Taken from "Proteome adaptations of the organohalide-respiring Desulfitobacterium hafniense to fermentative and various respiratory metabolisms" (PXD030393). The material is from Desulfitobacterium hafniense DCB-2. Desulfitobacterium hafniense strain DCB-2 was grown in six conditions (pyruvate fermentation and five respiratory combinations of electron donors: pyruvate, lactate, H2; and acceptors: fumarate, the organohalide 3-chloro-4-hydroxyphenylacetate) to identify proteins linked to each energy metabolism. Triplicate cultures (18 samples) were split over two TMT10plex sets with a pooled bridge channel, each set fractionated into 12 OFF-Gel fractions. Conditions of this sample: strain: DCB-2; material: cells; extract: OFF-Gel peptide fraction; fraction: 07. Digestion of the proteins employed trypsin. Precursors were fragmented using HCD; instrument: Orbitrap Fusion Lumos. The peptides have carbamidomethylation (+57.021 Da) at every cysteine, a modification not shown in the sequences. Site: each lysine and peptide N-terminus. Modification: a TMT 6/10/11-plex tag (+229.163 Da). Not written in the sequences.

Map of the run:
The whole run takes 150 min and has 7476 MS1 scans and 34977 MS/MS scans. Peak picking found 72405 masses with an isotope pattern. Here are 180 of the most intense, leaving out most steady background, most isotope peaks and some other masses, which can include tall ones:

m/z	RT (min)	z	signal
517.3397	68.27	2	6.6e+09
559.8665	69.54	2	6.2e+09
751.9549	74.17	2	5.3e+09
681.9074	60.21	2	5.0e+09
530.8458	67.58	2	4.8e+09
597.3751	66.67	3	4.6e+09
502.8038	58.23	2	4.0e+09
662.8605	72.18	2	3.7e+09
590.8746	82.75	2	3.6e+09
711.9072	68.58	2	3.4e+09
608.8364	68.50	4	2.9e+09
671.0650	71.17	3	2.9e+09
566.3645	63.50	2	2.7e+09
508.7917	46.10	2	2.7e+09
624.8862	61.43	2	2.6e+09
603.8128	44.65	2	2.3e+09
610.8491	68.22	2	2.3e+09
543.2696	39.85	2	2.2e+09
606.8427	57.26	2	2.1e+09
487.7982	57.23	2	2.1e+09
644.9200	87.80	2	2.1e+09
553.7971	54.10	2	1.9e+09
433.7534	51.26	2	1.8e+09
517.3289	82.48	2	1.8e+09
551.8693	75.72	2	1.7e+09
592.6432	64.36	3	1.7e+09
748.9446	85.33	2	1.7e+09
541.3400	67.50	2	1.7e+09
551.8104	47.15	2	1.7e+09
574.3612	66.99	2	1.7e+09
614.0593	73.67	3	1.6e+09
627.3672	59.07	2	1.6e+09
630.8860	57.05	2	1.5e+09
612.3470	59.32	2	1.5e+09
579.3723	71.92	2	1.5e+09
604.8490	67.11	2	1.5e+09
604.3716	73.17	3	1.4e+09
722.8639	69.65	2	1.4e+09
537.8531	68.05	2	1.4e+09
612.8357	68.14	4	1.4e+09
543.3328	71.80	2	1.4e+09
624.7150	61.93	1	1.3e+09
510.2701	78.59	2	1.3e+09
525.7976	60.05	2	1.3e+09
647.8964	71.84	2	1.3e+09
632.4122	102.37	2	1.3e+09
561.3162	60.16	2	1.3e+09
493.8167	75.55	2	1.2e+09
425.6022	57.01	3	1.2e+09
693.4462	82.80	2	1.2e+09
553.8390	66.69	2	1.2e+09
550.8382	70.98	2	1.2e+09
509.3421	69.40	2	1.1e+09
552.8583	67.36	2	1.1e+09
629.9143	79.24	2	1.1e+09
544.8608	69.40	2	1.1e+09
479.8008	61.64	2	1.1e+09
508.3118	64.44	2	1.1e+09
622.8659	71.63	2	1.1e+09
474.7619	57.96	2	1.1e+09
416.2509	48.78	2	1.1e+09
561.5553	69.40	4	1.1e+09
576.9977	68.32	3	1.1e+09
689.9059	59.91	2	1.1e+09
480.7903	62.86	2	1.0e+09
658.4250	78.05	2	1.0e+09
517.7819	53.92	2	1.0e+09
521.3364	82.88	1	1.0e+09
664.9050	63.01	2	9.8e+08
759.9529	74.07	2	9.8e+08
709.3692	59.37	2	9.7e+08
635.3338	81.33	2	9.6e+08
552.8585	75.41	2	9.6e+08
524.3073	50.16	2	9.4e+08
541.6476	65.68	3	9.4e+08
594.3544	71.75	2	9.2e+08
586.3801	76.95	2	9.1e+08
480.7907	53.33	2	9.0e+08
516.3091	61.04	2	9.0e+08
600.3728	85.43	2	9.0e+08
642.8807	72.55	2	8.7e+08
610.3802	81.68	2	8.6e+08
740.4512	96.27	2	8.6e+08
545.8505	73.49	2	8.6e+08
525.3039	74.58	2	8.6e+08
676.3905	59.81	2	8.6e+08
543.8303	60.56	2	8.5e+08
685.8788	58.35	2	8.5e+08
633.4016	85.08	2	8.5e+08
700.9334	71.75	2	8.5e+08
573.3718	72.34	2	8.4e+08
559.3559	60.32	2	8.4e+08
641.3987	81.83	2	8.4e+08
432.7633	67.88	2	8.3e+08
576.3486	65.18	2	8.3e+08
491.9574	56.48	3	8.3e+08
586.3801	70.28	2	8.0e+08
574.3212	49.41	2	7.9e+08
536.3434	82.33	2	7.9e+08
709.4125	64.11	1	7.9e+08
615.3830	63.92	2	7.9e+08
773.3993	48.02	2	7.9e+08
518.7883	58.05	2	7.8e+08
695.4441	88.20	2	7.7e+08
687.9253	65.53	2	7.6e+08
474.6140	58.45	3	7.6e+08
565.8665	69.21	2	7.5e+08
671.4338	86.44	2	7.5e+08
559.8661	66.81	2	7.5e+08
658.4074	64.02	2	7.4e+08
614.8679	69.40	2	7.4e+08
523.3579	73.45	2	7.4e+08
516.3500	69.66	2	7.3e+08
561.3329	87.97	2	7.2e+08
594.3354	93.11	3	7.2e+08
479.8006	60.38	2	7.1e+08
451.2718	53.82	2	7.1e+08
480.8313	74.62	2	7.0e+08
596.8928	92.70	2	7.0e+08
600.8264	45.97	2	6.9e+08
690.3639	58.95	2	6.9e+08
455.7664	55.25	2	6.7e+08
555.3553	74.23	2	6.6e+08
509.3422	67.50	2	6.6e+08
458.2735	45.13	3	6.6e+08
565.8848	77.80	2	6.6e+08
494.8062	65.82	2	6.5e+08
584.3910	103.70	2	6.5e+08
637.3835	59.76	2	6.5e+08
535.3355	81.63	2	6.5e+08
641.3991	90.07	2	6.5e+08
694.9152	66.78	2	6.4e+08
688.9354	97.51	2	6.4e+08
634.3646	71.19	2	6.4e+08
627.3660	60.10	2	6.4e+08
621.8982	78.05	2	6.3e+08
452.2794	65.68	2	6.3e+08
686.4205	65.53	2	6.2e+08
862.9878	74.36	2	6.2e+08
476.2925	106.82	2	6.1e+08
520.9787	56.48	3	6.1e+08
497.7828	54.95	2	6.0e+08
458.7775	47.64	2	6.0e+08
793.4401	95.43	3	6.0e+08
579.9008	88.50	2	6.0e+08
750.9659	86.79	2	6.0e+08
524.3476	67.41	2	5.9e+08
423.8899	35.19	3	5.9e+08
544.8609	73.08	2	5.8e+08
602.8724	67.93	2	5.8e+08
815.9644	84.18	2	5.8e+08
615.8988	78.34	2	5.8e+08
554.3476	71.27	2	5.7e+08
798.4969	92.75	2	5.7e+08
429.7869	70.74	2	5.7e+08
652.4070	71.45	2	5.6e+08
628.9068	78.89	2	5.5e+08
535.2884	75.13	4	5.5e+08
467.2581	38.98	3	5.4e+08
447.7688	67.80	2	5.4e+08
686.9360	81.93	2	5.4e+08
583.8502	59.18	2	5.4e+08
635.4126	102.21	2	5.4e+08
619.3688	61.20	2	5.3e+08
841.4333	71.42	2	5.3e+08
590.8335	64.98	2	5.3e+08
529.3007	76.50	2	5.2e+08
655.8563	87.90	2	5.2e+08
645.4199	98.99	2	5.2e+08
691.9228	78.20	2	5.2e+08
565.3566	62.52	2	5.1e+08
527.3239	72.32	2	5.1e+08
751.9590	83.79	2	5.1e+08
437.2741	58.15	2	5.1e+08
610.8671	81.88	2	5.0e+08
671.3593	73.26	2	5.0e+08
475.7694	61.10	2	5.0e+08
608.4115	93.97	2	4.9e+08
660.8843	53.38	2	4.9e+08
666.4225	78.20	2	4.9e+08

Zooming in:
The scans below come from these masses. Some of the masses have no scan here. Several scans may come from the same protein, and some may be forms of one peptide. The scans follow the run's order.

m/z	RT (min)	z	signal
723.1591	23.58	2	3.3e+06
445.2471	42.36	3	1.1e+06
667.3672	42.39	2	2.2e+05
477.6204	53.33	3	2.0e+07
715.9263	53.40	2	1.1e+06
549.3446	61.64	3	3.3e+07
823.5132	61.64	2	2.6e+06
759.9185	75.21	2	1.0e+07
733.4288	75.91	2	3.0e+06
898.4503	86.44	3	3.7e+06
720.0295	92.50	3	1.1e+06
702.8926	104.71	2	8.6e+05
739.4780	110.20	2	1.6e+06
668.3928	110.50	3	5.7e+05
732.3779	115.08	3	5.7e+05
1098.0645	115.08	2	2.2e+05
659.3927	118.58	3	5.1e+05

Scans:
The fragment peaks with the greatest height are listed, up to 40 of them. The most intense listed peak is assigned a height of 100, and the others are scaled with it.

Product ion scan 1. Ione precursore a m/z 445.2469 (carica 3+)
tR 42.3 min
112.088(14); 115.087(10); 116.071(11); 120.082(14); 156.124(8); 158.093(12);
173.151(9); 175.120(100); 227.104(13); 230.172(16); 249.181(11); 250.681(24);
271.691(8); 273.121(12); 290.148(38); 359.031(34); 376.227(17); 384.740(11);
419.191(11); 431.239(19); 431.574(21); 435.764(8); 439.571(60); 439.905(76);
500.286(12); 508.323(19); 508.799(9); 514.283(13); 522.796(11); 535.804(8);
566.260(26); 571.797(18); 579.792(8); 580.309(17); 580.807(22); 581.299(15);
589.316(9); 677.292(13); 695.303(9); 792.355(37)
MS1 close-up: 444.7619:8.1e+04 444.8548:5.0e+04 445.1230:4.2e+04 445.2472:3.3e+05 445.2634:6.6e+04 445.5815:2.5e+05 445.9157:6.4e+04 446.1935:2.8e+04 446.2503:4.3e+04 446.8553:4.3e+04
Fragment matches:
175.120  y1
439.905  precursor-NH3+++ isotope
439.571  precursor-NH3+++
290.148  y2
792.355  y6
566.260  y4
580.807  b7++ isotope
571.797  b7-NH3++
376.227  b4-NH3++
580.309  b7++
230.172  tag ion
112.088  Imm-R-NH3
120.082  Imm-F
514.283  b6-NH3++
677.292  y5-H2O
227.104  internal-PE
273.121  y2-NH3
158.093  y1-NH3
522.796  b6++
384.740  b4++
419.191  y3
695.303  y5
271.691  b2++
Match: RRPEFEDR, probability 0.99

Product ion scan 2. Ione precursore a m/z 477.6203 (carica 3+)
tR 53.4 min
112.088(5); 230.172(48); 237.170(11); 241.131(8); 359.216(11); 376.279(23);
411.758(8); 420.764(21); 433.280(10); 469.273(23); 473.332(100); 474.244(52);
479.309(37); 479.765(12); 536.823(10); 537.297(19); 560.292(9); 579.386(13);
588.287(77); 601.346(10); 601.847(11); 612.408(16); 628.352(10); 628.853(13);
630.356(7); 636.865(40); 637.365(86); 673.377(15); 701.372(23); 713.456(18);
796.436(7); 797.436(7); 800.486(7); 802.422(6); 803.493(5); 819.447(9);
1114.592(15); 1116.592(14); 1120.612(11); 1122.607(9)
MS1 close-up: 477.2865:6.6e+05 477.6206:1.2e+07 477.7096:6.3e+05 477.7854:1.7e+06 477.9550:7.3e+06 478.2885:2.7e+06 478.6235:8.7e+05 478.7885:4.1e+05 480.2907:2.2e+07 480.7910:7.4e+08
Fragment matches:
473.332  y2
588.287  b3
474.244  b2
230.172  tag ion
479.309  y6++
701.372  b4
376.279  y1
713.456  y4-NH3
612.408  y3-NH3
673.377  a4
479.765  b6++
359.216  b1
237.170  y2++
536.823  y7++
560.292  a3
802.422  b5
112.088  Imm-R-NH3
Match: EDNITRPK, probability 0.99

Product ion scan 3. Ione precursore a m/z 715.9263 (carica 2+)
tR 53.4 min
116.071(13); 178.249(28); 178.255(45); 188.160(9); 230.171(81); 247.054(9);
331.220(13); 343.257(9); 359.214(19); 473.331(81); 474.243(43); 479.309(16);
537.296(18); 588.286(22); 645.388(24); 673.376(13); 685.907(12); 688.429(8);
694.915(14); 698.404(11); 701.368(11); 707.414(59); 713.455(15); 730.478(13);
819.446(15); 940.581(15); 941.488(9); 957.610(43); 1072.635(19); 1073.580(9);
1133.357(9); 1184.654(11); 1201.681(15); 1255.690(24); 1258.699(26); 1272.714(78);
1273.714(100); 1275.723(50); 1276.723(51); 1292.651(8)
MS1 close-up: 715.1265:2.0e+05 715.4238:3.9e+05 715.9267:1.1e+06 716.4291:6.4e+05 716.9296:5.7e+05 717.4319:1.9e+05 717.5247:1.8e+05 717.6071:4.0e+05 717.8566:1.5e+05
The same neutral mass as scan 2, in a different charge state and at about the same time. The peaks in common include that scan's b1, b2, b3, b4, y2 and y6++.
Fragment matches:
473.331  y2
230.171  tag ion
707.414  precursor-NH3++
957.610  y6
474.243  b2
588.286  b3
1072.635  y7
359.214  b1
479.309  y6++
713.455  y4-NH3
940.581  y6-NH3
331.220  a1
673.376  a4
730.478  y4
701.368  b4
941.488  b6-NH3
Match: EDNITRPK, probability 0.99

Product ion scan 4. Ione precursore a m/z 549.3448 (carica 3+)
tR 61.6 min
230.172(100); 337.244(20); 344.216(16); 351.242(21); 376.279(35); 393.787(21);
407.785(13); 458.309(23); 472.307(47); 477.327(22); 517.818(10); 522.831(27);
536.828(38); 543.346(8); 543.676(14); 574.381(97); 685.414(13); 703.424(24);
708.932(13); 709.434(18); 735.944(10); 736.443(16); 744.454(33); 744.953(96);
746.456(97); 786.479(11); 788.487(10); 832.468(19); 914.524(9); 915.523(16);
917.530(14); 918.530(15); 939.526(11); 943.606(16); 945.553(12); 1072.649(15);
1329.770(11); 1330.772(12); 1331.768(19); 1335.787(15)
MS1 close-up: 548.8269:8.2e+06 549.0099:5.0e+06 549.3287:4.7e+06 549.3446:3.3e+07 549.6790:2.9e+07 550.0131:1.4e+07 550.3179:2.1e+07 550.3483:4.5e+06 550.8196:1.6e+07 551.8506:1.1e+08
Fragment matches:
230.172  tag ion
574.381  y3
472.307  b4++
536.828  b5++
376.279  y1
703.424  y4
477.327  y2
351.242  b2++
832.468  y5
344.216  b1
943.606  b4
1072.649  b5
543.676  precursor-NH3+++
407.785  b3++
685.414  y4-H2O
945.553  y6
543.346  precursor-H2O+++
Match: NKLEEPTK, probability 0.99

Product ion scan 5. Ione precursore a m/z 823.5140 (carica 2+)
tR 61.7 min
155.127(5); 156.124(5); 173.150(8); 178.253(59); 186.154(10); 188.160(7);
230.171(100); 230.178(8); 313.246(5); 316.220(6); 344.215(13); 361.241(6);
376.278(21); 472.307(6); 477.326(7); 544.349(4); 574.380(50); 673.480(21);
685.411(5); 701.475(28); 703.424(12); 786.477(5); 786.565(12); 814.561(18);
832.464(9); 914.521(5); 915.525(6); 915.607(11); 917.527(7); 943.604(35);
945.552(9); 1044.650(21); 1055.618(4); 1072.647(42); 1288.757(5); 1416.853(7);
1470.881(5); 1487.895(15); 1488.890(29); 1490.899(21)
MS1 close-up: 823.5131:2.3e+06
Same neutral mass as scan 4, at another charge and at about the same time. The peaks in common include scan 4's b4++, b5, y1, y2, y3, y4, y5 and y6.
Fragment matches:
230.171  tag ion
574.380  y3
1072.647  b5
943.604  b4
701.475  b2
673.480  a2
376.278  y1
1044.650  a5
814.561  b3
344.215  b1
786.565  a3
703.424  y4
915.607  a4
832.464  y5
945.552  y6
477.326  y2
316.220  a1
472.307  b4++
685.411  y4-H2O
1055.618  b5-NH3
Match: NKLEEPTK, probability 0.99

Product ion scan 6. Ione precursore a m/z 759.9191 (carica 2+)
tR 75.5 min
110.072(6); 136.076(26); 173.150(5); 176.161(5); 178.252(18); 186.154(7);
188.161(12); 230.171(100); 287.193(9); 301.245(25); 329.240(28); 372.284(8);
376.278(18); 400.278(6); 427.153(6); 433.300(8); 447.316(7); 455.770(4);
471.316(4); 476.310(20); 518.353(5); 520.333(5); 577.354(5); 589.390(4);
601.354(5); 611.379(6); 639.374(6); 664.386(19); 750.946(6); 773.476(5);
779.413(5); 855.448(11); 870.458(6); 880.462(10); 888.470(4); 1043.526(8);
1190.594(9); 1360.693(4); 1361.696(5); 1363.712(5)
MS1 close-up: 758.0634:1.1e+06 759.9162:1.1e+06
Fragment matches:
230.171  tag ion
329.240  b1
136.076  Imm-Y
301.245  a1
476.310  b2
664.386  y5
376.278  y1
855.448  b5
880.462  y7
1190.594  y9
433.300  y2
1043.526  y8
611.379  a3
639.374  b3
779.413  y6
520.333  y3
577.354  y4
Match: VFYTDSGSGK, probability 0.99

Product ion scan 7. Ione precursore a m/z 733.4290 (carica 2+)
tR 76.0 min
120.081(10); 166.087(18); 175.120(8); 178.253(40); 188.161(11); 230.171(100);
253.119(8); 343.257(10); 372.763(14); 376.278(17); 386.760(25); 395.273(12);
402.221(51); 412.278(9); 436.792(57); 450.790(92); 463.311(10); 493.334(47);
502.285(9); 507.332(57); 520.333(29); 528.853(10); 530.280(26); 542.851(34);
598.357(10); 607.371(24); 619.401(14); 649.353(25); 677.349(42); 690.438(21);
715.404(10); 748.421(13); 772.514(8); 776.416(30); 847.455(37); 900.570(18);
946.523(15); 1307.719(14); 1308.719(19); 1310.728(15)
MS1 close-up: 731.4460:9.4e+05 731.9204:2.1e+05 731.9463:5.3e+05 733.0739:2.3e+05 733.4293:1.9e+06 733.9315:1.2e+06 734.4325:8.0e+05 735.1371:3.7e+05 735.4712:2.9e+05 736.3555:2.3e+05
Fragment matches:
230.171  tag ion
402.221  b2
677.349  b4
847.455  b6
776.416  b5
520.333  y3
530.280  b3
649.353  a4
690.438  y5
376.278  y1
946.523  b7
619.401  y4
748.421  a5
120.081  Imm-F
463.311  y2
502.285  a3
Match: GDQFVAVGSK, probability 0.99

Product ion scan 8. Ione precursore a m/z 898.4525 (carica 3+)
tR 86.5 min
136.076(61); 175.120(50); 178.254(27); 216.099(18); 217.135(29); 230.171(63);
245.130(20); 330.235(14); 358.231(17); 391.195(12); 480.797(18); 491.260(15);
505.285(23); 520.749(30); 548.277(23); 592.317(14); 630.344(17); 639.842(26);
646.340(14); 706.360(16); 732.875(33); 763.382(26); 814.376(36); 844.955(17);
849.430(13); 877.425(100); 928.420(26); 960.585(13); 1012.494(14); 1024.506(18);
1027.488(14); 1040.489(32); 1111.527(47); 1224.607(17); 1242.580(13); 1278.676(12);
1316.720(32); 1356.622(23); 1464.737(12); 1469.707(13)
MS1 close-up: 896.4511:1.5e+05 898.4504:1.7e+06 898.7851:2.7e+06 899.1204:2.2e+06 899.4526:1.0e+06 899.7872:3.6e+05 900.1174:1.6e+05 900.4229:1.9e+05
Fragment matches:
877.425  b7
230.171  tag ion
136.076  Imm-Y
175.120  y1
1111.527  b9
814.376  y6
1040.489  b8
928.420  y7
763.382  b6
505.285  b3
1356.622  y11
216.099  internal-NT
1224.607  b10
706.360  b5
1012.494  a8
592.317  b4
1027.488  y8
849.430  a7
1242.580  y10
1469.707  y12
391.195  y3
Match: STSSNGNYALINTNVNPYYTDR, probability 0.90

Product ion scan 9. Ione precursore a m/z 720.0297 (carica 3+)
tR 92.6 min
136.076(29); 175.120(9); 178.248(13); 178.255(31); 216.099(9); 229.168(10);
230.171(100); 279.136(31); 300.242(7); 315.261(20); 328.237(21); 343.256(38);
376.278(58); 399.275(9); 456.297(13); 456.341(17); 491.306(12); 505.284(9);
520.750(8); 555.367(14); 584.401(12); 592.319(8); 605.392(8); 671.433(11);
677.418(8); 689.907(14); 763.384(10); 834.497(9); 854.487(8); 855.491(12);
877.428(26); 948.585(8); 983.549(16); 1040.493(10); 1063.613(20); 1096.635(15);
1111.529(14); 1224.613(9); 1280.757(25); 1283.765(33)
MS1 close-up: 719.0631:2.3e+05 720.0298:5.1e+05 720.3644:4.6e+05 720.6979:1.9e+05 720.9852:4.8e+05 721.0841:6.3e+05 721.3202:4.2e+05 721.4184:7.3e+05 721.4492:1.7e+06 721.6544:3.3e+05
Against scan 8, the neutral mass is about 535.27 Da lighter. Shared peaks include that scan's b3, b4, b6, b7, b8, b9 and b10.
Fragment matches:
230.171  tag ion
279.136  y2
136.076  Imm-Y
877.428  b7
1111.529  b9
1040.493  b8
763.384  b6
505.284  b3
1224.613  b10
592.319  b4
Match: STSSNGNYALINTNVNPY, probability 0.90

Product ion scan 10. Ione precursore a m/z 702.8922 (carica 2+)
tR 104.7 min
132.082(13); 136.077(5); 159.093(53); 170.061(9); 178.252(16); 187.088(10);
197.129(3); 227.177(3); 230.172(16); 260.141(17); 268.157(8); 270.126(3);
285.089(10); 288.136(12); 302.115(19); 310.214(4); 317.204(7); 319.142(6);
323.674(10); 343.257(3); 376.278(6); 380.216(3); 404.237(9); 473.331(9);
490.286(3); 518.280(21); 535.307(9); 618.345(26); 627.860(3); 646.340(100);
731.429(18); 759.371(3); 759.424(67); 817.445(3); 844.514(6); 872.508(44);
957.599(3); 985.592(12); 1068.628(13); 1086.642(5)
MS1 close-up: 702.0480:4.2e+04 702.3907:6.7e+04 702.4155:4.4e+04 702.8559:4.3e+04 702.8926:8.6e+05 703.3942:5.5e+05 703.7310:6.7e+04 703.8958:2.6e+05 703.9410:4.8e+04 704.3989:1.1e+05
Fragment matches:
646.340  b4
759.424  b5
159.093  Imm-W
872.508  b6
618.345  a4
518.280  b3
302.115  y2-NH3
731.429  a5
260.141  internal-TW-CO
230.172  tag ion
1068.628  b8-H2O
288.136  internal-TW
985.592  b7
404.237  b2
317.204  b1
319.142  y2
844.514  a6
1086.642  b8
270.126  internal-TW-H2O
490.286  a3
957.599  a7
227.177  internal-IL
Match: SSNQILLTWN, probability 0.99

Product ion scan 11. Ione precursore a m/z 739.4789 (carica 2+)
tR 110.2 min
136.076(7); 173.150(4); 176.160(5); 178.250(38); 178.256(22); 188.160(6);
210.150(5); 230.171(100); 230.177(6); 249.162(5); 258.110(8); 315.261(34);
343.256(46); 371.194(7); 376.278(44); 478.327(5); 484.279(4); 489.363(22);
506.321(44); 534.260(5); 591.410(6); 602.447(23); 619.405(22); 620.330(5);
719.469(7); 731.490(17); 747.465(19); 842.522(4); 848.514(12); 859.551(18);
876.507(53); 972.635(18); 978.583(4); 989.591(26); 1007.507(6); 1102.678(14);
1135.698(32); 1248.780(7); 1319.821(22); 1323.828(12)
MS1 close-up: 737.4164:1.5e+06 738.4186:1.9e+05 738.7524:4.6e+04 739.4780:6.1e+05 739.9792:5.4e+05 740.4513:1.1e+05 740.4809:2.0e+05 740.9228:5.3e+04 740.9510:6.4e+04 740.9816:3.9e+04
Fragment matches:
230.171  tag ion
876.507  b5
343.256  b1
506.321  b2
376.278  y1
315.261  a1
1135.698  y7
989.591  b6
602.447  y3
619.405  b3
489.363  y2
747.465  b4
859.551  y5
972.635  y6
731.490  y4
1102.678  b7
848.514  a5
258.110  internal-QE
371.194  internal-LQE
136.076  Imm-Y
719.469  a4
591.410  a3
534.260  internal-YLQE
478.327  a2
842.522  y5-NH3
484.279  internal-LQEL
Match: IYLQELIK, probability 0.99

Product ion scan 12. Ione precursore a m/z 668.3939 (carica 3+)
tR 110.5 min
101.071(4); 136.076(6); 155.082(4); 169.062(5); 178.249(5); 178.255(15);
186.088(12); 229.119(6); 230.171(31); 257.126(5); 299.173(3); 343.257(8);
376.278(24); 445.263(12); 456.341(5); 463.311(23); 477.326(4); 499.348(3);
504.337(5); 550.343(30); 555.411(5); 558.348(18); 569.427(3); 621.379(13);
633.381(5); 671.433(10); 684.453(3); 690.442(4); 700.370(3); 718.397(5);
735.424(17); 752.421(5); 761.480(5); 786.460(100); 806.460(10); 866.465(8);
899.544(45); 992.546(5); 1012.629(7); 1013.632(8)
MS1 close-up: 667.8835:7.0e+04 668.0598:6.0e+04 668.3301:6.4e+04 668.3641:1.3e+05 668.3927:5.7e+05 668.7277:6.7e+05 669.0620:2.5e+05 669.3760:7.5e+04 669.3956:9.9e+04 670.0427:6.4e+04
Fragment matches:
786.460  b5
899.544  b6
230.171  tag ion
550.343  y3
376.278  y1
463.311  y2
558.348  b3
735.424  y5
621.379  y4
445.263  b2
186.088  internal-GQ
671.433  b4
806.460  y6
1012.629  b7
229.119  internal-LD
257.126  internal-GQA
718.397  y5-NH3
101.071  Imm-Q
299.173  internal-IGQ
Match: NTLLDLIGQANASSK, probability 0.99

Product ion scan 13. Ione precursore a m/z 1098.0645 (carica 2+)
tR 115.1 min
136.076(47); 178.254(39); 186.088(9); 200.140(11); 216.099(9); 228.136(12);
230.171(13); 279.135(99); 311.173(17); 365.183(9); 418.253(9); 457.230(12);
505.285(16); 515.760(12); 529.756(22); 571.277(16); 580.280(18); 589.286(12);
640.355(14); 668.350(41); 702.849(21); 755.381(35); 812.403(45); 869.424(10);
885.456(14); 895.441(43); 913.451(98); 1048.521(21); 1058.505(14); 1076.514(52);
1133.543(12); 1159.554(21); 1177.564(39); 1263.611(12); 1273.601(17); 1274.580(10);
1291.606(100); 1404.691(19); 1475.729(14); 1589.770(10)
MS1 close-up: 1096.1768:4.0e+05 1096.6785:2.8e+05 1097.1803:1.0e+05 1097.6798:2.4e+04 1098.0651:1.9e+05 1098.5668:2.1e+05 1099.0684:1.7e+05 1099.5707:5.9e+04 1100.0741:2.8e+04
Fragment matches:
1291.606  b10
279.135  y2
913.451  b7
1076.514  b8
136.076  Imm-Y
812.403  b6
895.441  b7-H2O
668.350  b4
1177.564  b9
755.381  b5
1048.521  a8
1159.554  b9-H2O
1404.691  b11
1273.601  b10-H2O
505.285  b3
640.355  a4
1058.505  b8-H2O
885.456  a7
1475.729  b12
230.171  tag ion
1263.611  a10
228.136  internal-NI
200.140  internal-NI-CO
1589.770  b13
1274.580  b10-NH3
186.088  internal-AN
216.099  internal-TN
418.253  b2
Match: STSYSGTYTNIANLTLPY, probability 0.99

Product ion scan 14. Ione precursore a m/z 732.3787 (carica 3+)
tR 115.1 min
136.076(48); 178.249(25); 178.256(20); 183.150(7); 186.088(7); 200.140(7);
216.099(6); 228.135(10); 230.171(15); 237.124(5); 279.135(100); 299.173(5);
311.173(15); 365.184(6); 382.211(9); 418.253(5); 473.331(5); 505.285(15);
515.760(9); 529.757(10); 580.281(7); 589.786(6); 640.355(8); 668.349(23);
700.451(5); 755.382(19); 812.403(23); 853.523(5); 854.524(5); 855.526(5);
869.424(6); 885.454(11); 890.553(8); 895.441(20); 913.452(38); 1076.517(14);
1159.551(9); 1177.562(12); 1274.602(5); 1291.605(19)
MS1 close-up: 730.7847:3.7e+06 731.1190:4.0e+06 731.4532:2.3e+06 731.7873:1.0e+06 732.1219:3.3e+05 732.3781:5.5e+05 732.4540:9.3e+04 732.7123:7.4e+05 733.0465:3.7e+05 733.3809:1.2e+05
The same neutral mass as scan 13, in a different charge state and at about the same time. Recurring here: that scan's b4, b5, b6, b7, b8, b9, b10 and y2.
Fragment matches:
279.135  y2
136.076  Imm-Y
913.452  b7
812.403  b6
668.349  b4
895.441  b7-H2O
1291.605  b10
755.382  b5
230.171  tag ion
505.285  b3
1076.517  b8
1177.562  b9
885.454  a7
228.135  internal-NI
1159.551  b9-H2O
640.355  a4
186.088  internal-AN
200.140  internal-NI-CO
216.099  internal-TN
299.173  internal-NIA
418.253  b2
Match: STSYSGTYTNIANLTLPY, probability 0.99

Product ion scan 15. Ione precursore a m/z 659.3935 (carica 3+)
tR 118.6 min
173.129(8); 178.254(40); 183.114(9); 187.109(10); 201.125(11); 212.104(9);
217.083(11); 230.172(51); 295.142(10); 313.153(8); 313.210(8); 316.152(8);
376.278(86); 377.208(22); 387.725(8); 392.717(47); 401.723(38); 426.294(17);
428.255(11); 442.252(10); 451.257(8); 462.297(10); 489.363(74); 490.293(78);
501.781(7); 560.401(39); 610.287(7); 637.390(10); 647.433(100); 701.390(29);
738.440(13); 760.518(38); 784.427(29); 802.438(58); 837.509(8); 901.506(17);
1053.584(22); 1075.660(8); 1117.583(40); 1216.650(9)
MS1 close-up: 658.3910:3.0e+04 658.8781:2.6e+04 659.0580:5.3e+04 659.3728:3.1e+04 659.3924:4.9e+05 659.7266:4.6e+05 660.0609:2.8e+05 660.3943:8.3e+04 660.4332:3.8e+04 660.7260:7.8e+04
Fragment matches:
647.433  y4
376.278  y1
490.293  b2
489.363  y2
802.438  b5
230.172  tag ion
1117.583  b8
560.401  y3
760.518  y5
701.390  b4
784.427  b5-H2O
1053.584  b8-CH4SO
377.208  b1
901.506  b6
426.294  b2-CH4SO
738.440  b5-CH4SO
217.083  internal-TD
201.125  internal-TV
637.390  b4-CH4SO
295.142  internal-PNT-H2O
462.297  a2
1216.650  b9
212.104  internal-PN
183.114  internal-TV-H2O
316.152  internal-VTD
173.129  internal-TV-CO
313.153  internal-PNT
1075.660  y8
837.509  b6-CH4SO
Match: M[Oxidation]IPNTVTDVISALK, probability 0.99

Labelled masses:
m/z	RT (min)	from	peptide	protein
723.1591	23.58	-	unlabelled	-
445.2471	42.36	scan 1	RRPEFEDR	TIGR02677 family protein (B8FRF5)
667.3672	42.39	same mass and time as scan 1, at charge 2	RRPEFEDR	TIGR02677 family protein (B8FRF5)
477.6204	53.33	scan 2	EDNITRPK	NMT1/THI5 like domain protein (B8FX55)
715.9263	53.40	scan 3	EDNITRPK	NMT1/THI5 like domain protein (B8FX55)
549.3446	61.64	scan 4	NKLEEPTK	Putative cell wall binding repeat 2-containing protein (B8FWI5)
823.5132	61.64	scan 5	NKLEEPTK	Putative cell wall binding repeat 2-containing protein (B8FWI5)
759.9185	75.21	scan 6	VFYTDSGSGK	NADPH-dependent FMN reductase (B8FVA6)
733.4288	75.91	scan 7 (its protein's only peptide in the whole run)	GDQFVAVGSK	Putative cell wall binding repeat 2-containing protein (B8FTA9) (rests on one peptide)
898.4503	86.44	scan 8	STSSNGNYALINTNVNPYYTDR	Putative cell wall binding repeat 2-containing protein (B8FWI5)
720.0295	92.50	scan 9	STSSNGNYALINTNVNPY	Putative cell wall binding repeat 2-containing protein (B8FWI5)
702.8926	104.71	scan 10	SSNQILLTWN	Putative cell wall binding repeat 2-containing protein (B8FWI5)
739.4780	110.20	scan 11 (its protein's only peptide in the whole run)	IYLQELIK	Transcriptional regulator, PadR-like family (B8FU21) (rests on one peptide)
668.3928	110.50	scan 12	NTLLDLIGQANASSK	TIGR02677 family protein (B8FRF5)
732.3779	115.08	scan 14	STSYSGTYTNIANLTLPY	Putative cell wall binding repeat 2-containing protein (B8FWI5)
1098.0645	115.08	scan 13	STSYSGTYTNIANLTLPY	Putative cell wall binding repeat 2-containing protein (B8FWI5)
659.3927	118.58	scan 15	M[Oxidation]IPNTVTDVISALK	NMT1/THI5 like domain protein (B8FX55)

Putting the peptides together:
- Scans 1 and 12: 2 peptides of TIGR02677 family protein (Dhaf_2033, B8FRF5). These scans cover residues 53-60 and 440-454 of its 499 residues.
- Scans 2, 3 and 15: 2 peptides of NMT1/THI5 like domain protein (Dhaf_0878, B8FX55). These scans cover residues 134-141 and 176-189 of its 339 residues.
- Scans 4, 5, 8, 9, 10, 13 and 14: 5 peptides of Putative cell wall binding repeat 2-containing protein (Dhaf_4482, B8FWI5). These scans cover residues 187-194, 626-635, 648-665 and 741-762 of its 795 residues.